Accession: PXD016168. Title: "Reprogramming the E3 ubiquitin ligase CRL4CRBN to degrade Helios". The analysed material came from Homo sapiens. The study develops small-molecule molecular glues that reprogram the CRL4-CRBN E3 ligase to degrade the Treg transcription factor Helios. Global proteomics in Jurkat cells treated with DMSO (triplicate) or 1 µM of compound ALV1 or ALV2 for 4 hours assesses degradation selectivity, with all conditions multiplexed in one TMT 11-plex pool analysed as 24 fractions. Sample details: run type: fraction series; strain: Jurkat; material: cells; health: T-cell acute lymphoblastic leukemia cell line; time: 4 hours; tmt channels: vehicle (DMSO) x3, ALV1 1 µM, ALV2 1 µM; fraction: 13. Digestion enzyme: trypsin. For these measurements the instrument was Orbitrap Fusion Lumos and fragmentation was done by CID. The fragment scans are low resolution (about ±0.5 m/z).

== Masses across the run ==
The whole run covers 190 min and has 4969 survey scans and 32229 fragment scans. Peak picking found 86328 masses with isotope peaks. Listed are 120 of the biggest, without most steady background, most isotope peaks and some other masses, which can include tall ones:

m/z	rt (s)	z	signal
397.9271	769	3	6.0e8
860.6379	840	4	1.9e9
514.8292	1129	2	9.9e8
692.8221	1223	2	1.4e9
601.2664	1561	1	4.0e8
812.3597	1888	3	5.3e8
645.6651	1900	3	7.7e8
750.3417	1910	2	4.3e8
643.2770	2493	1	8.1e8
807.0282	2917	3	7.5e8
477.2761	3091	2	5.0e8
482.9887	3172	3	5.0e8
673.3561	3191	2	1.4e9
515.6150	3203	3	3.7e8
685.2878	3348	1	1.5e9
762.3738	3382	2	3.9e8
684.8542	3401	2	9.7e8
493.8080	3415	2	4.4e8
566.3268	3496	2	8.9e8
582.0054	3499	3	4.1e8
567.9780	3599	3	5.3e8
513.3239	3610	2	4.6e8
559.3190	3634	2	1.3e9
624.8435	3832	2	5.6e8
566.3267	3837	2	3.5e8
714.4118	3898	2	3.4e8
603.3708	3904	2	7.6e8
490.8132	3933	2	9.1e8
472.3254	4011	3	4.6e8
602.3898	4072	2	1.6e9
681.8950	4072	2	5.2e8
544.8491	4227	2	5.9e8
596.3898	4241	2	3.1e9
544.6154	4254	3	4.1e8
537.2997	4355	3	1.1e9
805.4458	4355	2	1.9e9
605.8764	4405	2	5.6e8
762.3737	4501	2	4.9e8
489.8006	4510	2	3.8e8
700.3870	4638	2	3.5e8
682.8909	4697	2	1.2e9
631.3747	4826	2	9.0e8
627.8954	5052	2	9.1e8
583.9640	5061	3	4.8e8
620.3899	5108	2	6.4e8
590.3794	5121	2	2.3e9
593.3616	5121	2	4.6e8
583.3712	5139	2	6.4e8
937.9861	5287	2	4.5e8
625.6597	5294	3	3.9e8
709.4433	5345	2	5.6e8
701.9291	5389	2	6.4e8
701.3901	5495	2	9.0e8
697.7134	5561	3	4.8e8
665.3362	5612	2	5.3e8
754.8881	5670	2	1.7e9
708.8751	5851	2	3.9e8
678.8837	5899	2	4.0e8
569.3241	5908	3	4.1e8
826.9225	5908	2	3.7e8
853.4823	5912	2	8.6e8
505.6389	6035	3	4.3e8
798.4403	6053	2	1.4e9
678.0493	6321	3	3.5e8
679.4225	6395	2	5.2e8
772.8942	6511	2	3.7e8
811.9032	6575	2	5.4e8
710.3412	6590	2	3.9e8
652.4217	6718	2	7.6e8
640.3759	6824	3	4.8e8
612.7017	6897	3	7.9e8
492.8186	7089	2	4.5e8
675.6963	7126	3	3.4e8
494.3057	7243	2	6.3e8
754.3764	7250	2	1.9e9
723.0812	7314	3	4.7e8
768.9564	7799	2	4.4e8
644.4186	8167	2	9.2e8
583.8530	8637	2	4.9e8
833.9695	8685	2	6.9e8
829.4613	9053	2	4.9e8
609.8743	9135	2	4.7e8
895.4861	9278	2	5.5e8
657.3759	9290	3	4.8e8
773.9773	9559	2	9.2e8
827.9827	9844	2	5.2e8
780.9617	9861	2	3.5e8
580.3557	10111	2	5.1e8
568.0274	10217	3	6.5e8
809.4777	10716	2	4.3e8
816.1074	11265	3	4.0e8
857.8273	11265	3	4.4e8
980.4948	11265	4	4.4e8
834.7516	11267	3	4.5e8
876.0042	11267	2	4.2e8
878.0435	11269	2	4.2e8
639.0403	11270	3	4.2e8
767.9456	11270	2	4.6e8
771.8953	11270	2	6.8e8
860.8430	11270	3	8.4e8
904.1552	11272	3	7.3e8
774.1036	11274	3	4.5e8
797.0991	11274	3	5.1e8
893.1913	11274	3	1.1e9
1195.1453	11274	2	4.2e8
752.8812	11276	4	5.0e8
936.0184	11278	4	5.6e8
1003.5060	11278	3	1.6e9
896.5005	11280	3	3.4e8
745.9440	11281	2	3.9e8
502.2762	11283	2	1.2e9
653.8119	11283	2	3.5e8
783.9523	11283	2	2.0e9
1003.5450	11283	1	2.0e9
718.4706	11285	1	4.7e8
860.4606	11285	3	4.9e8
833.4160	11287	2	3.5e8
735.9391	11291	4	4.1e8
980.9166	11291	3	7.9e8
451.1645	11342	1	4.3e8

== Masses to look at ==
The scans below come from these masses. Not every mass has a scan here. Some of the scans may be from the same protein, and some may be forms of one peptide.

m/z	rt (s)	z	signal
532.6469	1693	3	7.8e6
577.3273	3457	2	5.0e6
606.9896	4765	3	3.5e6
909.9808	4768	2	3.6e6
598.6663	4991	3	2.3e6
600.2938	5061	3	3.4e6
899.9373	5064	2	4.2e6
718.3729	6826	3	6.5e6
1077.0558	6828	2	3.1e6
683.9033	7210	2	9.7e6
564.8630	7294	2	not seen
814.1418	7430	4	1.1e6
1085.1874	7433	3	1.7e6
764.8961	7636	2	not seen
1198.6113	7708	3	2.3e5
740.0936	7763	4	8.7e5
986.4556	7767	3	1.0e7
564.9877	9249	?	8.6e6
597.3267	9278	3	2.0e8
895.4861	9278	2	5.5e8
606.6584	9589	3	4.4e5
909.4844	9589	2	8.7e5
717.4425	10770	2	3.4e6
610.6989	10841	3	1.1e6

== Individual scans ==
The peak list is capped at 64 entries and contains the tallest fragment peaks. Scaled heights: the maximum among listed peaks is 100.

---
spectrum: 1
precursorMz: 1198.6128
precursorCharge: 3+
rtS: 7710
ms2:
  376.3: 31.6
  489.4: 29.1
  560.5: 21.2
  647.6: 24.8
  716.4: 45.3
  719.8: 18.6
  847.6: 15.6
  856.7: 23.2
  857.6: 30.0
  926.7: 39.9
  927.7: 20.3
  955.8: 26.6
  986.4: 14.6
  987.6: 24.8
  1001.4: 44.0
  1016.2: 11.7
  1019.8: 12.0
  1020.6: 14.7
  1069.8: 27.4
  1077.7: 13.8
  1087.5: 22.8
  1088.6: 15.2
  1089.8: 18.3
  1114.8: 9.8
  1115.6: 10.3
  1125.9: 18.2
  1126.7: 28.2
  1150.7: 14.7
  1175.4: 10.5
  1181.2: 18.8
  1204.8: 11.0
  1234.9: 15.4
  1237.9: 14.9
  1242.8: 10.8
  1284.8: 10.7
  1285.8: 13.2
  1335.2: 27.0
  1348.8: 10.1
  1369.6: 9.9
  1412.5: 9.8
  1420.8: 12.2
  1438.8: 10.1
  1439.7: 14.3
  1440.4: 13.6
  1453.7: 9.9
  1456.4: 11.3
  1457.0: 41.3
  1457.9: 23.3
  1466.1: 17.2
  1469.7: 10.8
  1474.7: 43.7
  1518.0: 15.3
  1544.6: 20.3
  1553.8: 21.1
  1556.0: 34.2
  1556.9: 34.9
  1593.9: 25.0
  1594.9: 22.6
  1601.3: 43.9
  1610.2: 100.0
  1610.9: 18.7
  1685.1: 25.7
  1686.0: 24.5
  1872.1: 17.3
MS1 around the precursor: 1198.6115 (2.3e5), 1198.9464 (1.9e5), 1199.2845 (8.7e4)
Annotated peaks: y1 at 376.3, y2 at 489.4, y3 at 560.5, y4 at 647.6, y6 at 847.6, y9 at 1150.7, y10 at 1237.9, y16^2 at 955.8, y18^2 at 1069.8, y25^2 at 1439.7, b5 at 716.4, b7 at 926.7, b9 at 1114.8, b10 at 1242.8, b12 at 1457.0, b13 at 1556.0, b14 at 1685.1, b25^2 at 1438.8, b27^2 at 1518.0, b29^2 at 1610.2, y11-17 at 1348.8, b28-18^2 at 1544.6, b7 M+1 at 927.7, b12 M+1 at 1457.9, b13 M+1 at 1556.9, b14 M+1 at 1686.0
First choice: (+229.16)-TVASQPISTQTLVEGENDEQSSTDQ(+0.98)ASAIK(+229.16)
ID confidence: probable

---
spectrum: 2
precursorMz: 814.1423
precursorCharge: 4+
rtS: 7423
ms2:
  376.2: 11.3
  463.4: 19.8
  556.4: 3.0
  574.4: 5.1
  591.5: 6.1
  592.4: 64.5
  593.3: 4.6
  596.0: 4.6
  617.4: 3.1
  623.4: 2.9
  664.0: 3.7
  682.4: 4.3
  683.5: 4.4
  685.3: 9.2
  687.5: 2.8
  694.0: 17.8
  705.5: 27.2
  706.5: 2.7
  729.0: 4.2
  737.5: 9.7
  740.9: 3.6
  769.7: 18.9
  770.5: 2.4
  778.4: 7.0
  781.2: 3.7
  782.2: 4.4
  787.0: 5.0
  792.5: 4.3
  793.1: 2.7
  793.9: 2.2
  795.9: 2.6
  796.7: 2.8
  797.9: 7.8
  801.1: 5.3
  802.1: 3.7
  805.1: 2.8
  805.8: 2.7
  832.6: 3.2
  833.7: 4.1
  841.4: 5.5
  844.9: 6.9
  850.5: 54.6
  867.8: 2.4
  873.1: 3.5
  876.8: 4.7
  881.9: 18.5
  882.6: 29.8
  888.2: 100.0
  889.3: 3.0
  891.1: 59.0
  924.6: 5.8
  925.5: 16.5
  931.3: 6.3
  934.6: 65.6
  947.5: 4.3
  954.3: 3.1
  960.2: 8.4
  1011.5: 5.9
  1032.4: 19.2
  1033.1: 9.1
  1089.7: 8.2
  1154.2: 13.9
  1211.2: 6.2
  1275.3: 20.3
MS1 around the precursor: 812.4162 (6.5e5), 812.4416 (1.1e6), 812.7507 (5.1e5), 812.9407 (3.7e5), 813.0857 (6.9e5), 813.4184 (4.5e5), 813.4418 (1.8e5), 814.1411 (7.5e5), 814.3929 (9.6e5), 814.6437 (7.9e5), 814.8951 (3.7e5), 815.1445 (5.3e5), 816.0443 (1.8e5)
Annotated peaks: y1 at 376.2, y2 at 463.4, y3 at 592.4, y4 at 705.5, y5 at 833.7, y6 at 947.5, y10^2 at 694.0, y11^2 at 737.5, y12^2 at 787.0, b4 at 617.4, b12^2 at 841.4, b13^2 at 891.1, b14^2 at 934.6, b16^2 at 1032.4, b17^2 at 1089.7, b18^2 at 1154.2, b19^2 at 1211.2, b20^2 at 1275.3, y3-18 at 574.4, y4-18 at 687.5, b13-18^2 at 881.9, b14-18^2 at 925.5, y3 M+1 at 593.3, y4 M+1 at 706.5
First choice: (+229.16)-DSGQWHYFDDNSVSPVNENQIESK(+229.16)
ID confidence: secure

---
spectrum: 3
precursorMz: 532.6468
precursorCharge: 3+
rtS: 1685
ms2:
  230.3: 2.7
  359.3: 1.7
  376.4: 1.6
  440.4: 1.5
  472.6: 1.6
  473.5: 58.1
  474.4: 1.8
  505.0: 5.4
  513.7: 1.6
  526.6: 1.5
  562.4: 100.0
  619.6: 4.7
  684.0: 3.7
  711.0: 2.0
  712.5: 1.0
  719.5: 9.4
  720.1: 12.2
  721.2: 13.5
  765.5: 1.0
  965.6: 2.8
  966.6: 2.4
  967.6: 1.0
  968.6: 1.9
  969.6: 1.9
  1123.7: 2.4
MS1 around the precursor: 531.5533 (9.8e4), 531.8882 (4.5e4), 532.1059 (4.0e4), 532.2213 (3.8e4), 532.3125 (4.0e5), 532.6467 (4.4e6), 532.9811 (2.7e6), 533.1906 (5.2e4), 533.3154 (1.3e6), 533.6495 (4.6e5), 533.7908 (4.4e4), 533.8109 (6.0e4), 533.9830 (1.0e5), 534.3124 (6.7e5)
Annotated peaks: y2 at 473.5, y6^2 at 619.6, b4^2 at 505.0, b5 at 1123.7, b5^2 at 562.4, y2 M+1 at 474.4
First choice: (+229.16)-EYK(+229.16)EDPK(+229.16)
ID confidence: secure

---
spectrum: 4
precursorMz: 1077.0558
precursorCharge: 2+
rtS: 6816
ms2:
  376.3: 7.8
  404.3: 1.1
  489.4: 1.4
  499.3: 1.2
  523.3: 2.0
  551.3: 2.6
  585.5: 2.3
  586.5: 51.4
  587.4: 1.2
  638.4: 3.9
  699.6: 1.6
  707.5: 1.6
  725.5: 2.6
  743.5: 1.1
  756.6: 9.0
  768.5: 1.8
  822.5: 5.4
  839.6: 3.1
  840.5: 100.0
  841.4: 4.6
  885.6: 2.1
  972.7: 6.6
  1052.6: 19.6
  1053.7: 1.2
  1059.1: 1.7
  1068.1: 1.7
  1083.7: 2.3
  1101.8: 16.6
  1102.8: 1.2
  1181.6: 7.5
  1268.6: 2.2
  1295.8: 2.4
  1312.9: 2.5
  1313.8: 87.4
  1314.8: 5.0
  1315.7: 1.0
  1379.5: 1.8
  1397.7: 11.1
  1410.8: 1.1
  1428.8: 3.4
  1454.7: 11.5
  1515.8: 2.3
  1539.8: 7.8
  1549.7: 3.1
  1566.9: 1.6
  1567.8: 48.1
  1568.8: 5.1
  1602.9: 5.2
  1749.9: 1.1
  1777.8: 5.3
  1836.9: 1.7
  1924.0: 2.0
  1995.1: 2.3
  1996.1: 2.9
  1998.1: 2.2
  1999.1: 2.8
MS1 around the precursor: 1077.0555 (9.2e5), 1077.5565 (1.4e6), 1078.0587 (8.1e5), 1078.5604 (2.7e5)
Annotated peaks: y2 at 489.4, y3 at 586.5, y4 at 699.6, y5 at 756.6, y6 at 885.6, y7 at 972.7, y8 at 1101.8, y10 at 1313.8, y11 at 1428.8, y12 at 1515.8, y13 at 1602.9, b2 at 404.3, b3 at 551.3, b4 at 638.4, b5 at 725.5, b6 at 840.5, b8 at 1052.6, b9 at 1181.6, b10 at 1268.6, b11 at 1397.7, b12 at 1454.7, b13 at 1567.8, b15 at 1777.8, y8-18 at 1083.7, y10-18 at 1295.8, y11-18 at 1410.8, b6-18 at 822.5, b13-18 at 1549.7, a13 at 1539.8, y3 M+1 at 587.4, b6 M+1 at 841.4, b8 M+1 at 1053.7, y8 M+1 at 1102.8, y10 M+1 at 1314.8, b13 M+1 at 1568.8
First choice: (+229.16)-SSFSSDPDESEGIPLK(+229.16)
ID confidence: secure

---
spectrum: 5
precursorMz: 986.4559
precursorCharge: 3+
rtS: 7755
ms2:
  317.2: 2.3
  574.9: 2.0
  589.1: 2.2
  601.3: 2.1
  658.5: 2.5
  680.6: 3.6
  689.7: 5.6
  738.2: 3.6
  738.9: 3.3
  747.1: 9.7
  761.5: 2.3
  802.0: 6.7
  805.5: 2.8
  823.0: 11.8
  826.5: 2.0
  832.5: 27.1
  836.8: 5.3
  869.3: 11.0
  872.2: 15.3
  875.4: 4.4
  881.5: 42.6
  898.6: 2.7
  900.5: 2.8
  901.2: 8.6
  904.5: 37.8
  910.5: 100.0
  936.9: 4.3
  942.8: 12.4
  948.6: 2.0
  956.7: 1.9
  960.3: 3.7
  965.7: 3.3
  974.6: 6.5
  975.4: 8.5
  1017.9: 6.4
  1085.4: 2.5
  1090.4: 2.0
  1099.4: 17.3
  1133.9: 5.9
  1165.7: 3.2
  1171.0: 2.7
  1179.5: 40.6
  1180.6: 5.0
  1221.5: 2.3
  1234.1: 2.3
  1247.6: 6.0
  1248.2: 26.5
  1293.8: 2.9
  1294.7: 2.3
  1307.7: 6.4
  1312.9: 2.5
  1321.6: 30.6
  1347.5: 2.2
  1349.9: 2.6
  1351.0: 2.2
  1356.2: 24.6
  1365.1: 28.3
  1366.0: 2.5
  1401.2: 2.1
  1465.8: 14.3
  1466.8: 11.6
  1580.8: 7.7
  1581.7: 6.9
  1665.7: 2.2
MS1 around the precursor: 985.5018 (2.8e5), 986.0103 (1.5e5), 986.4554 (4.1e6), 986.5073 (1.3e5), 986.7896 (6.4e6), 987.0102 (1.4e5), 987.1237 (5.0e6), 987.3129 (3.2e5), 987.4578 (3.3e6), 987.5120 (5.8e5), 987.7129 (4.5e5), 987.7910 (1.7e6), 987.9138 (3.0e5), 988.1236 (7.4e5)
Annotated peaks: y5 at 601.3, y10 at 1221.5, y12^2 at 747.1, b4 at 658.5, b5 at 805.5, b9 at 1293.8, b11 at 1465.8, b12 at 1580.8, b13^2 at 869.3, b17^2 at 1099.4, b18^2 at 1179.5, b19^2 at 1247.6, b21^3 at 910.5, b22^3 at 942.8, b19^3 or y14^2 at 832.5, y22^3 or b20^3 at 881.5, b21-18^3 or b21-17^3 at 904.5, b9 M+1 at 1294.7, b11 M+1 at 1466.8, b12 M+1 at 1581.7
First choice: (+229.16)-SLNNFC(+57.02)SQIGDDRPISYC(+57.02)HFSPN
ID confidence: secure

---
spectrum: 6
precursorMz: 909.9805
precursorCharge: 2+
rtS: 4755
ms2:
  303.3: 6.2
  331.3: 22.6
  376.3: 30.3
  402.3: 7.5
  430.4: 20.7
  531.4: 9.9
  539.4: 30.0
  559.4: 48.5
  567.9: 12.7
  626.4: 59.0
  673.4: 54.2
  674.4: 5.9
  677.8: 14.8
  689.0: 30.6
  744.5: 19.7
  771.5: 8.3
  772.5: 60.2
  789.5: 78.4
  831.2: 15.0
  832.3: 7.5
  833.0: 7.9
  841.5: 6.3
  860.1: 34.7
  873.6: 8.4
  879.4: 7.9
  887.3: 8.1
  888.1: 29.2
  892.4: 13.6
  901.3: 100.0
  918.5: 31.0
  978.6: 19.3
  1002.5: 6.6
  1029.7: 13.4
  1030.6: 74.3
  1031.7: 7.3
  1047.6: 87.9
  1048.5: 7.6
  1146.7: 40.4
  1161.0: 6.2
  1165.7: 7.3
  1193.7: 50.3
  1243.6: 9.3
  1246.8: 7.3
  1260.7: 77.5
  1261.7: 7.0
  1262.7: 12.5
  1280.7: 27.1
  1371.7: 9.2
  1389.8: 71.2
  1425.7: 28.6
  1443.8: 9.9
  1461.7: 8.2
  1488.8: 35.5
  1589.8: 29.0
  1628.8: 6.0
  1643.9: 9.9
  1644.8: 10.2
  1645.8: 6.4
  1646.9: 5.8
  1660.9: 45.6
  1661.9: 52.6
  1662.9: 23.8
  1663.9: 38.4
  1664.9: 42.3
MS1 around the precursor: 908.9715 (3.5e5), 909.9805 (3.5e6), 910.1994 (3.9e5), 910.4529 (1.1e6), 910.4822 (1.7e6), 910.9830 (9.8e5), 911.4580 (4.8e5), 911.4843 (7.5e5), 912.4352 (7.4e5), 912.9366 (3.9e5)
Annotated peaks: y1 at 376.3, y2 at 539.4, y3 at 626.4, y4 at 789.5, y5 at 918.5, y6 at 1047.6, y7 at 1146.7, y8 at 1260.7, y9 at 1389.8, y10 at 1488.8, b1 at 331.3, b2 at 430.4, b3 at 559.4, b4 at 673.4, b5 at 772.5, b7 at 1030.6, b8 at 1193.7, b9 at 1280.7, b10 at 1443.8, y4-18 at 771.5, y8-17 at 1243.6, y9-18 at 1371.7, b9-18 at 1262.7, b10-18 at 1425.7, a1 at 303.3, a2 at 402.3, a3 at 531.4, a5 at 744.5, a6 at 873.6, a7 at 1002.5, a8 at 1165.7, parent-18^2 at 901.3, b4 M+1 at 674.4, b7 M+1 at 1031.7, y6 M+1 at 1048.5, y8 M+1 at 1261.7
First choice: (+229.16)-TVENVEEYSYK(+229.16)
ID confidence: secure

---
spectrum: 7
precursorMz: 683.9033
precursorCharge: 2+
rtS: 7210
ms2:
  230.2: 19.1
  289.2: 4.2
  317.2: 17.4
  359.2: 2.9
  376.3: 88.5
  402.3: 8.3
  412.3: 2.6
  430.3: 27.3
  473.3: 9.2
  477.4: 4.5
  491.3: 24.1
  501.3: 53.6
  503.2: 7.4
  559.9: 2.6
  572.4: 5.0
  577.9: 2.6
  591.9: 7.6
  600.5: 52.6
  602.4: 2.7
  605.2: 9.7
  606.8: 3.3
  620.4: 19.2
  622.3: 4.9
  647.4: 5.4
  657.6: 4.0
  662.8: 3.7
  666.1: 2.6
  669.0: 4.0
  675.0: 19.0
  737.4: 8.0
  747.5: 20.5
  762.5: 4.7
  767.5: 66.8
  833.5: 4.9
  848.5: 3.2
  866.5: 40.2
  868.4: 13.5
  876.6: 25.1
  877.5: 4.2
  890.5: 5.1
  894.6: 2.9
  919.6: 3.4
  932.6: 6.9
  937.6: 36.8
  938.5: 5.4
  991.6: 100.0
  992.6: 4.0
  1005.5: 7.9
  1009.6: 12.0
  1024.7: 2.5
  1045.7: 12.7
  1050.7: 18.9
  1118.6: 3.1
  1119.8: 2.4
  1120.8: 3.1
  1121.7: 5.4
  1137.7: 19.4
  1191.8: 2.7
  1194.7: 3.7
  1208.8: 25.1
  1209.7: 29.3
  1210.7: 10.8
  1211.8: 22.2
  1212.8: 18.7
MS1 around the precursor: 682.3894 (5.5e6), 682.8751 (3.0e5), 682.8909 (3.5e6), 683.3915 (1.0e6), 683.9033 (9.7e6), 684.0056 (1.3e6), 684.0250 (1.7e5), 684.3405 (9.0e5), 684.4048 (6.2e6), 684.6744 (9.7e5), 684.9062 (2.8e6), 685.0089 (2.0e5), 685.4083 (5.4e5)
Annotated peaks: y1 at 376.3, y2 at 491.3, y3 at 620.4, y4 at 767.5, y5 at 866.5, y6 at 937.6, y7 at 1050.7, b1 at 317.2, b2 at 430.3, b3 at 501.3, b4 at 600.5, b5 at 747.5, b6 at 876.6, b7 at 991.6, y3-18 at 602.4, y6-18 at 919.6, b2-18 at 412.3, a1 at 289.2, a2 at 402.3, a4 at 572.4, a3 or y2-18 at 473.3, parent-18^2 at 675.0, b6 M+1 at 877.5, y6 M+1 at 938.5, b7 M+1 at 992.6
First choice: (+229.16)-SLAVFEDK(+229.16)
ID confidence: secure

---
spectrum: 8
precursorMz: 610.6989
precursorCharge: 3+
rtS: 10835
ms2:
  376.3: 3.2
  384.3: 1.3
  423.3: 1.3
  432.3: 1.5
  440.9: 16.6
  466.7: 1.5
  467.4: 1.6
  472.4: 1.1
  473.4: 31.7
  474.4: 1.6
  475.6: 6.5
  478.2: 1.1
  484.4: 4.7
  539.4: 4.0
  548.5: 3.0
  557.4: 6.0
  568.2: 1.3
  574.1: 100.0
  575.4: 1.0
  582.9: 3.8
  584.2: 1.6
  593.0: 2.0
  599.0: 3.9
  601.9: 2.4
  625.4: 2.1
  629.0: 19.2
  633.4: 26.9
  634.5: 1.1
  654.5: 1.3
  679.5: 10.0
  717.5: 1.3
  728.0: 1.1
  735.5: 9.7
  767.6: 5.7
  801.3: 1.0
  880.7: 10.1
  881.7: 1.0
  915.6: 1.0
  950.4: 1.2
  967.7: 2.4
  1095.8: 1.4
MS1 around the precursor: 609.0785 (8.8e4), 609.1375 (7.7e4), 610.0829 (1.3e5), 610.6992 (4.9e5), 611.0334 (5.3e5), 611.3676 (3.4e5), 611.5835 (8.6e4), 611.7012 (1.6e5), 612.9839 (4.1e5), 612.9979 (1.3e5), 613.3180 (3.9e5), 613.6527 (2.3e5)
Annotated peaks: y1 at 376.3, y2 at 473.4, b5 at 767.6, b6 at 880.7, b6^2 at 440.9, b7 at 967.7, b7^2 at 484.4, b10^2 at 679.5, b3-18 at 539.4, y2 M+1 at 474.4, b6 M+1 at 881.7
First choice: (+229.16)-TIIPLISQ(+0.98)C(+57.02)TPK(+229.16)
ID confidence: outside chance

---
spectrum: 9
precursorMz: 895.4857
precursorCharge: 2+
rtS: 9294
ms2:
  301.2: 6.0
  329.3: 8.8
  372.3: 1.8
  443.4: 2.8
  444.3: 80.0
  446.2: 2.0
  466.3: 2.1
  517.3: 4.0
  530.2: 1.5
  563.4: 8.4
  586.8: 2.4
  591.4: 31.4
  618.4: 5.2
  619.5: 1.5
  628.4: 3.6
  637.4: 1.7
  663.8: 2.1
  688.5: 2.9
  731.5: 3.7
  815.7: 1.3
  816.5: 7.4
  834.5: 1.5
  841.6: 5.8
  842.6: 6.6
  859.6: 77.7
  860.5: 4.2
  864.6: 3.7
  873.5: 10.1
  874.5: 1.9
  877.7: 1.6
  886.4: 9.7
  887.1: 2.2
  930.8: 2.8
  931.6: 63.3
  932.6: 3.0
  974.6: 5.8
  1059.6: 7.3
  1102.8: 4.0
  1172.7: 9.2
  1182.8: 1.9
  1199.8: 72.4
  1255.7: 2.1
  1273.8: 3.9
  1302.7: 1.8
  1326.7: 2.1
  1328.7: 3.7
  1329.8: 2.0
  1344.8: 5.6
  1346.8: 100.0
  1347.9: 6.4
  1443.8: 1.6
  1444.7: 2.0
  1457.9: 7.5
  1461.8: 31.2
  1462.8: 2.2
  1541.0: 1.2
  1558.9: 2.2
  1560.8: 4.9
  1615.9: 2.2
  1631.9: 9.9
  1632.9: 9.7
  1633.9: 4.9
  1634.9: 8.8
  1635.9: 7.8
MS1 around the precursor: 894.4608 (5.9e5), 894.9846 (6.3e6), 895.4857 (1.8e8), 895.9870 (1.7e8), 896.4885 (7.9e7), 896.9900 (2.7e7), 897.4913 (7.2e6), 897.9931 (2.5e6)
Annotated peaks: y5 at 517.3, y6 at 618.4, y8 at 859.6, y9 at 974.6, y10 at 1102.8, y11 at 1199.8, y12 at 1346.8, y13 at 1461.8, b1 at 329.3, b2 at 444.3, b3 at 591.4, b4 at 688.5, b5 at 816.5, b6 at 931.6, b7 at 1059.6, b8 at 1172.7, b9 at 1273.8, b10 at 1344.8, b11 at 1457.9, b12 at 1558.9, b13 at 1615.9, y8-18 at 841.6, y8-17 at 842.6, y12-18 at 1328.7, y13-18 at 1443.8, b9-18 at 1255.7, b10-18 at 1326.7, b12-18 at 1541.0, a1 at 301.2, a3 at 563.4, parent-18^2 at 886.4, y6 M+1 at 619.5, y8 M+1 at 860.5, b6 M+1 at 932.6, y12 M+1 at 1347.9, y13 M+1 at 1462.8
First choice: (+229.16)-VDFPQDQLTALTGR
ID confidence: secure

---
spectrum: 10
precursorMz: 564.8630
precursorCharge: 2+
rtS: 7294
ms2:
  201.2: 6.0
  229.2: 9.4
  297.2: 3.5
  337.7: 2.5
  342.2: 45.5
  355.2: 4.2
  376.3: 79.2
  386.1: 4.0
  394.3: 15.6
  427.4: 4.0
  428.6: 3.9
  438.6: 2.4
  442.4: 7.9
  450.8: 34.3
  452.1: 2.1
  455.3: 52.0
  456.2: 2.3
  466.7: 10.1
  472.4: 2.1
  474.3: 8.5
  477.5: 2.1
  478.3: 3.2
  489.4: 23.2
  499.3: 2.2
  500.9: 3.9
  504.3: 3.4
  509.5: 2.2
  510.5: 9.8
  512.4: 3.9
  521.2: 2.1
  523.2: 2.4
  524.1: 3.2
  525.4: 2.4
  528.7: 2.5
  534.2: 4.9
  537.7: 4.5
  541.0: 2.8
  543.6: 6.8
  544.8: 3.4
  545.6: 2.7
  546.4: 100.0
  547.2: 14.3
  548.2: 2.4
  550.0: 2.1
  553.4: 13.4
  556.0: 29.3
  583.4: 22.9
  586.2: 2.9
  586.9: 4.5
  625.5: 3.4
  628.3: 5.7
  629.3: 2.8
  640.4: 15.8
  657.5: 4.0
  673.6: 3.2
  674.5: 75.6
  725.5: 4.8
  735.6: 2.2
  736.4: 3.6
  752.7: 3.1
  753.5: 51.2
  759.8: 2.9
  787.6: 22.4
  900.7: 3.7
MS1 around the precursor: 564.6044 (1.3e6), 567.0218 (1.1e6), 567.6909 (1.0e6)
Annotated peaks: y1 at 376.3, y2 at 489.4, y3 at 546.4, y4 at 674.5, y5 at 787.6, y5^2 at 394.3, y6 at 900.7, y6^2 at 450.8, b2 at 229.2, b3 at 342.2, b4 at 455.3, b5 at 583.4, b6 at 640.4, b7 at 753.5, y2-17 at 472.4, y4-17 at 657.5, b7-18 at 735.6, b7-17 at 736.4, a2 at 201.2, a7 at 725.5, parent-18^2 at 556.0, b4 M+1 at 456.2
First choice: DILLQGLK(+229.16)
ID confidence: secure

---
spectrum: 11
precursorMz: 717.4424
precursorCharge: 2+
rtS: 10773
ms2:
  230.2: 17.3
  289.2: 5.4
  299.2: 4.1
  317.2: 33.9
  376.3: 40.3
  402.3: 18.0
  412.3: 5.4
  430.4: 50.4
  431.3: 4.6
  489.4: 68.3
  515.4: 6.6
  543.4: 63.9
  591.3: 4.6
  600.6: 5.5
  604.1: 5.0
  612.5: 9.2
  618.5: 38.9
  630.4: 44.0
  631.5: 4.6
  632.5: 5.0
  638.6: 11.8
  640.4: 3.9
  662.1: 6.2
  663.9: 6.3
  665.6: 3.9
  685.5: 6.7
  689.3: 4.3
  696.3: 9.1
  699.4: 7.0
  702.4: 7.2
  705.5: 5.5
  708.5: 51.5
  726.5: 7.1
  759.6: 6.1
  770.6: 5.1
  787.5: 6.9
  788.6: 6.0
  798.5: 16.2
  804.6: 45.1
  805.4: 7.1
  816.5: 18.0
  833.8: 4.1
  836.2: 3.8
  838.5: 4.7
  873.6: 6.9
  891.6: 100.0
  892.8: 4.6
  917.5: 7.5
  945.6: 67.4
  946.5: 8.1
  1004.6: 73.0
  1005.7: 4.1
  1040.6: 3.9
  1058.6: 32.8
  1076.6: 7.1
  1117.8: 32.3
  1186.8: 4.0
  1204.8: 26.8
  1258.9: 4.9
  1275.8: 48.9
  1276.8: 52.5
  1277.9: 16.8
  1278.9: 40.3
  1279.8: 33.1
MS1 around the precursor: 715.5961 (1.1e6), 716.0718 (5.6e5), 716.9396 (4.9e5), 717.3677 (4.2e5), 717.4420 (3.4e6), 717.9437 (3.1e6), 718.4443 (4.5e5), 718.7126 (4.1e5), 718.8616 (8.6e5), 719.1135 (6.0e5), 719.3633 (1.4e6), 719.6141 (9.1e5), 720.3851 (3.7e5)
Annotated peaks: y1 at 376.3, y2 at 489.4, y3 at 618.5, y4 at 804.6, y5 at 891.6, y6 at 1004.6, y7 at 1117.8, b1 at 317.2, b2 at 430.4, b3 at 543.4, b4 at 630.4, b5 at 816.5, b6 at 945.6, b7 at 1058.6, y4-17 at 787.5, y5-18 at 873.6, b2-18 at 412.3, b4-18 at 612.5, b5-18 at 798.5, b7-18 at 1040.6, a1 at 289.2, a2 at 402.3, a3 at 515.4, a6 at 917.5, parent-18^2 at 708.5, b2 M+1 at 431.3, b4 M+1 at 631.5, y4 M+1 at 805.4, y5 M+1 at 892.8, b6 M+1 at 946.5, y6 M+1 at 1005.7
First choice: (+229.16)-SILSWELK(+229.16)
ID confidence: secure

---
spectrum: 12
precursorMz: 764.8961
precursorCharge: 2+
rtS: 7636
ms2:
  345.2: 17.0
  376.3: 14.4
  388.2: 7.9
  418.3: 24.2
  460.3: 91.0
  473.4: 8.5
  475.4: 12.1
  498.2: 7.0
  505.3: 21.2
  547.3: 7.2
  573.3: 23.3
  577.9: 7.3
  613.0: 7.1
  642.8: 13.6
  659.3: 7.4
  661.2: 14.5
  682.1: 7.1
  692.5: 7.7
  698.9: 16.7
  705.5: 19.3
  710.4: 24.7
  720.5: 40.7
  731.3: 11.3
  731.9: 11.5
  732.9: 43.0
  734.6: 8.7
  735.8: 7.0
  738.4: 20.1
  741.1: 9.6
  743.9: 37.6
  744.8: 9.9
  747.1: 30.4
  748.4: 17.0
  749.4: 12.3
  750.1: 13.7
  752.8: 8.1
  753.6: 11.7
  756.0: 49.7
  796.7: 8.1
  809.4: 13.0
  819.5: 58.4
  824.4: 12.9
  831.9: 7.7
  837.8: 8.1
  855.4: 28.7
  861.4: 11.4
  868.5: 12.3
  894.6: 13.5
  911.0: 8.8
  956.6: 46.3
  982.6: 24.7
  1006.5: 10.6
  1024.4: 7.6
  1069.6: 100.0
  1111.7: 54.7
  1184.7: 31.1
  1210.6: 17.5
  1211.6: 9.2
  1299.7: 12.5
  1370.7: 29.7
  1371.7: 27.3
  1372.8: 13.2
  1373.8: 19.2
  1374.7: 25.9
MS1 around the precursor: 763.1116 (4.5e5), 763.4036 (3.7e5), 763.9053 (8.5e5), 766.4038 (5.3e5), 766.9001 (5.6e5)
Annotated peaks: y4 at 418.3, y5 at 547.3, y6 at 710.4, y7 at 809.4, y8 at 956.6, y9 at 1069.6, y10 at 1184.7, b1 at 345.2, b2 at 460.3, b3 at 573.3, b4 at 720.5, b5 at 819.5, b6 at 982.6, b7 at 1111.7, b8 at 1210.6, parent-18^2 at 756.0, b8 M+1 at 1211.6
First choice: (+229.16)-DDIFVYEVSGR
ID confidence: secure

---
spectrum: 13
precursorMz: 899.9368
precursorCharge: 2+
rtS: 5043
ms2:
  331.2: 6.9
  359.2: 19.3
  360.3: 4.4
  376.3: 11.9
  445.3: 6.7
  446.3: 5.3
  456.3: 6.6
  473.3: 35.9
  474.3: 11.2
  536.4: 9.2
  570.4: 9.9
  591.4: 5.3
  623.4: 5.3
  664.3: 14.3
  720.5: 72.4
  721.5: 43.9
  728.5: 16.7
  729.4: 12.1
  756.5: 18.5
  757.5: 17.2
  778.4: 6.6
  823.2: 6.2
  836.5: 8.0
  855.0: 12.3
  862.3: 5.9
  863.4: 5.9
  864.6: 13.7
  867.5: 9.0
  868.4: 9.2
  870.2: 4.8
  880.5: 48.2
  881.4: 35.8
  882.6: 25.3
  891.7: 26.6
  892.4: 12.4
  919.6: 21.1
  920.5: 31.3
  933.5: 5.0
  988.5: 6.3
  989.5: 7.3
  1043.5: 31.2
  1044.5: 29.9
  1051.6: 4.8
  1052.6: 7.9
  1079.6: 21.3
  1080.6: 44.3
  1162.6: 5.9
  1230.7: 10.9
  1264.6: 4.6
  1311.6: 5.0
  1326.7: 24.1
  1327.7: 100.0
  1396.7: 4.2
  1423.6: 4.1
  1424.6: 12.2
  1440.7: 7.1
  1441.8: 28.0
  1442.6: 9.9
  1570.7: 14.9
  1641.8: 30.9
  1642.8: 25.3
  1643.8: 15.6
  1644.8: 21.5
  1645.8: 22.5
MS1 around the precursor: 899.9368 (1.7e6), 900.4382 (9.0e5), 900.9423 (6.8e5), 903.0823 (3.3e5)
Annotated peaks: y1 at 376.3, y2 at 536.4, y3 at 623.4, y4 at 720.5, y5 at 880.5, y6 at 1043.5, y8 at 1326.7, y9 at 1440.7, b1 at 359.2, b2 at 473.3, b3 at 570.4, b4 at 756.5, b5 at 919.6, b6 at 1079.6, b9 at 1423.6, b2-17 at 456.3, a1 at 331.2, a2 at 445.3, a4 at 728.5, a6 at 1051.6, b1 M+1 at 360.3, b2 M+1 at 474.3, y4 M+1 at 721.5
First choice: (+229.16)-ENPWYC(+57.02)PSC(+57.02)K(+229.16)
ID confidence: secure

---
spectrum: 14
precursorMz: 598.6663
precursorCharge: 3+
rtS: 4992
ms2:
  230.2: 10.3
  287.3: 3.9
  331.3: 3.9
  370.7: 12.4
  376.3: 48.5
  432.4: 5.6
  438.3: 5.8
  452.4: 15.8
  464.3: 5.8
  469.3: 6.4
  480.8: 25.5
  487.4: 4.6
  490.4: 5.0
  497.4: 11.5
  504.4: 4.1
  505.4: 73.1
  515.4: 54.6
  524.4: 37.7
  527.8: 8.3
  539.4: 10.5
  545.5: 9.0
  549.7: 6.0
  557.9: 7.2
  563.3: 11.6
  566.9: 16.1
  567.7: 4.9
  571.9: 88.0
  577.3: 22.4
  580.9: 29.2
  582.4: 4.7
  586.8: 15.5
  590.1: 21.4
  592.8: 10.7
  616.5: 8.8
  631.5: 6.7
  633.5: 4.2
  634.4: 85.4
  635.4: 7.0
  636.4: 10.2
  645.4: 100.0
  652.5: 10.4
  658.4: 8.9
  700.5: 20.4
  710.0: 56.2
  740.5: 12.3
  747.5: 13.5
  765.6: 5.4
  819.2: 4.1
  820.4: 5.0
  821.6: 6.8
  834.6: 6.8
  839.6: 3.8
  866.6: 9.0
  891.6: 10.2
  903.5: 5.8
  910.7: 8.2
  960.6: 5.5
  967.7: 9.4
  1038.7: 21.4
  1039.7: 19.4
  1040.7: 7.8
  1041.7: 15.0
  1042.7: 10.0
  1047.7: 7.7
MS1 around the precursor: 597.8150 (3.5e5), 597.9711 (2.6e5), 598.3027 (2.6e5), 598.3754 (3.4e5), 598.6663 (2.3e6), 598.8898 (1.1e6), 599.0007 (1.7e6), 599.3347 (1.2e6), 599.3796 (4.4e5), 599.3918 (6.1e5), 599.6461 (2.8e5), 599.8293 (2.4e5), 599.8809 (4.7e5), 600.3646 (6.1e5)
Annotated peaks: y1 at 376.3, y2 at 505.4, y3 at 634.4, y4 at 747.5, y5 at 834.6, y6 at 891.6, y7^2 at 527.8, b2 at 464.3, b3 at 577.3, b4 at 740.5, b4^2 at 370.7, b5 at 903.5, b5^2 at 452.4, b6 at 960.6, b6^2 at 480.8, b7 at 1047.7, b7^2 at 524.4, b8^2 at 580.9, b9^2 at 645.4, b10^2 at 710.0, y2-18 at 487.4, y3-18 at 616.5, b7-18^2 at 515.4, b8-18^2 at 571.9, b9-18^2 at 636.4, parent-18^3 at 592.8, y3 M+1 at 635.4
First choice: (+229.16)-PHIYYGSLEEK(+229.16)
ID confidence: secure

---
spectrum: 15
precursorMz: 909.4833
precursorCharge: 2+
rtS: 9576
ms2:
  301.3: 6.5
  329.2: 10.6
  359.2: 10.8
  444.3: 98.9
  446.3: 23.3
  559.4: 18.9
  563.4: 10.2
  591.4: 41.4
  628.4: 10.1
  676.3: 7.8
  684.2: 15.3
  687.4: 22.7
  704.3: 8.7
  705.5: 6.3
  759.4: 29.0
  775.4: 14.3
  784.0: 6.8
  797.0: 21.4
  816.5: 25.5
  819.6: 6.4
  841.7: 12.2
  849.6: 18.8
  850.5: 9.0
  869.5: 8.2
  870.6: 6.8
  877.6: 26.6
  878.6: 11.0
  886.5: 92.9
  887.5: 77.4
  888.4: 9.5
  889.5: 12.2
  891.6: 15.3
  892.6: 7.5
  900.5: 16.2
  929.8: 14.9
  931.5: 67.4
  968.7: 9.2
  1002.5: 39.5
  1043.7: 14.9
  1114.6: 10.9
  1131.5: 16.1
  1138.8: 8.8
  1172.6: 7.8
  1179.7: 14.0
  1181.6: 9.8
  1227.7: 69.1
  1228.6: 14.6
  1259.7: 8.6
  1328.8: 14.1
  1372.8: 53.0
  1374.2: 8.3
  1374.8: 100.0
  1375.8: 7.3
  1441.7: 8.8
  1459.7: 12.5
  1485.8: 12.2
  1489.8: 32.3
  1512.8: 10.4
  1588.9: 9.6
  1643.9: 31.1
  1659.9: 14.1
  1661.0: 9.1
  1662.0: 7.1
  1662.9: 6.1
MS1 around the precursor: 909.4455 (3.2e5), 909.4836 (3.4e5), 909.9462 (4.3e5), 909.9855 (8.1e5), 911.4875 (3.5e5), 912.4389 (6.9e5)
Relative to scan 9, the neutral mass is about 28.00 Da heavier. Shared peaks include scan 9's b1, b2, b3, b5, b6 and b8. Shifted by that mass: scan 9's b10 to 1372.8, b11 to 1485.8, b13 to 1643.9, y8 to 887.5, y9 to 1002.5.
Annotated peaks: y4 at 446.3, y7 at 759.4, y8 at 887.5, y9 at 1002.5, y11 at 1227.7, y12 at 1374.8, y13 at 1489.8, b1 at 329.2, b2 at 444.3, b3 at 591.4, b5 at 816.5, b6 at 931.5, b8 at 1172.6, b10 at 1372.8, b11 at 1485.8, b13 at 1643.9, y6-18 at 628.4, y8-18 at 869.5, a1 at 301.3, a3 at 563.4, parent-18^2 at 900.5, y8 M+1 at 888.4, y11 M+1 at 1228.6, y12 M+1 at 1375.8
First choice: (+229.16)-VDFPQDQLT(+27.99)ALTGR
ID confidence: probable

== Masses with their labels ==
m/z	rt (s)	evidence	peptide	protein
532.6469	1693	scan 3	(+229.16)-EYK(+229.16)EDPK(+229.16)	VRK1 (or a close relative)
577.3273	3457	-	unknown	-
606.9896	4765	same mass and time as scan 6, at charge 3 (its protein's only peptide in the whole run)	(+229.16)-TVENVEEYSYK(+229.16)	MAP3K4 (rests on one peptide)
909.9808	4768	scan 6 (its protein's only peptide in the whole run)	(+229.16)-TVENVEEYSYK(+229.16)	MAP3K4 (rests on one peptide)
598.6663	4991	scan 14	(+229.16)-PHIYYGSLEEK(+229.16)	PRPF4
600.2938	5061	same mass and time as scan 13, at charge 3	(+229.16)-ENPWYC(+57.02)PSC(+57.02)K(+229.16)	USP11
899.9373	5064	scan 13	(+229.16)-ENPWYC(+57.02)PSC(+57.02)K(+229.16)	USP11
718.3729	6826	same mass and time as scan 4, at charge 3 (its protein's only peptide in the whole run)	(+229.16)-SSFSSDPDESEGIPLK(+229.16)	MKI67 (rests on one peptide)
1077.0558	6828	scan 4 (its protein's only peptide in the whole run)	(+229.16)-SSFSSDPDESEGIPLK(+229.16)	MKI67 (rests on one peptide)
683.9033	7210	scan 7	(+229.16)-SLAVFEDK(+229.16)	LDLR
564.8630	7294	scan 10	DILLQGLK(+229.16)	VRK1
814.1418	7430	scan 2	(+229.16)-DSGQWHYFDDNSVSPVNENQIESK(+229.16)	USP11
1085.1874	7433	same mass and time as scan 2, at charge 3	(+229.16)-DSGQWHYFDDNSVSPVNENQIESK(+229.16)	USP11
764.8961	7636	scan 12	(+229.16)-DDIFVYEVSGR	USP11
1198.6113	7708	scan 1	(+229.16)-TVASQPISTQTLVEGENDEQSSTDQ(+0.98)ASAIK(+229.16)	UBR4
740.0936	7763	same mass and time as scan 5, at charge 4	(+229.16)-SLNNFC(+57.02)SQIGDDRPISYC(+57.02)HFSPN	PRPF4
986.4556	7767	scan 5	(+229.16)-SLNNFC(+57.02)SQIGDDRPISYC(+57.02)HFSPN	PRPF4
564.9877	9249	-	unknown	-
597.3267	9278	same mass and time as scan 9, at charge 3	(+229.16)-VDFPQDQLTALTGR	MDH2
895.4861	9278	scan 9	(+229.16)-VDFPQDQLTALTGR	MDH2
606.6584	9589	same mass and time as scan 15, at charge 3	(+229.16)-VDFPQDQLT(+27.99)ALTGR	MDH2
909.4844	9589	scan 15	(+229.16)-VDFPQDQLT(+27.99)ALTGR	MDH2
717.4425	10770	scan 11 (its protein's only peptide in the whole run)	(+229.16)-SILSWELK(+229.16)	IFNAR2 (rests on one peptide)
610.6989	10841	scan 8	(+229.16)-TIIPLISQ(+0.98)C(+57.02)TPK(+229.16) (only a guess)	MDH2, if the peptide is right

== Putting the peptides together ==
- Scans 2, 12 and 13: 3 peptides of Ubiquitin carboxyl-terminal hydrolase 11 (USP11, P51784). These scans cover residues 567-577, 797-806 and 897-920 of its 963 residues.
- Scans 3 and 10: 2 peptides of Serine/threonine-protein kinase VRK1 (VRK1, Q99986). These scans cover residues 212-218 and 322-329 of its 396 residues. 1 of the peptides could also come from a close relative.
- Scans 5 and 14: 2 peptides of U4/U6 small nuclear ribonucleoprotein Prp4 (PRPF4, O43172). These scans cover residues 28-38 and 220-242 of its 522 residues.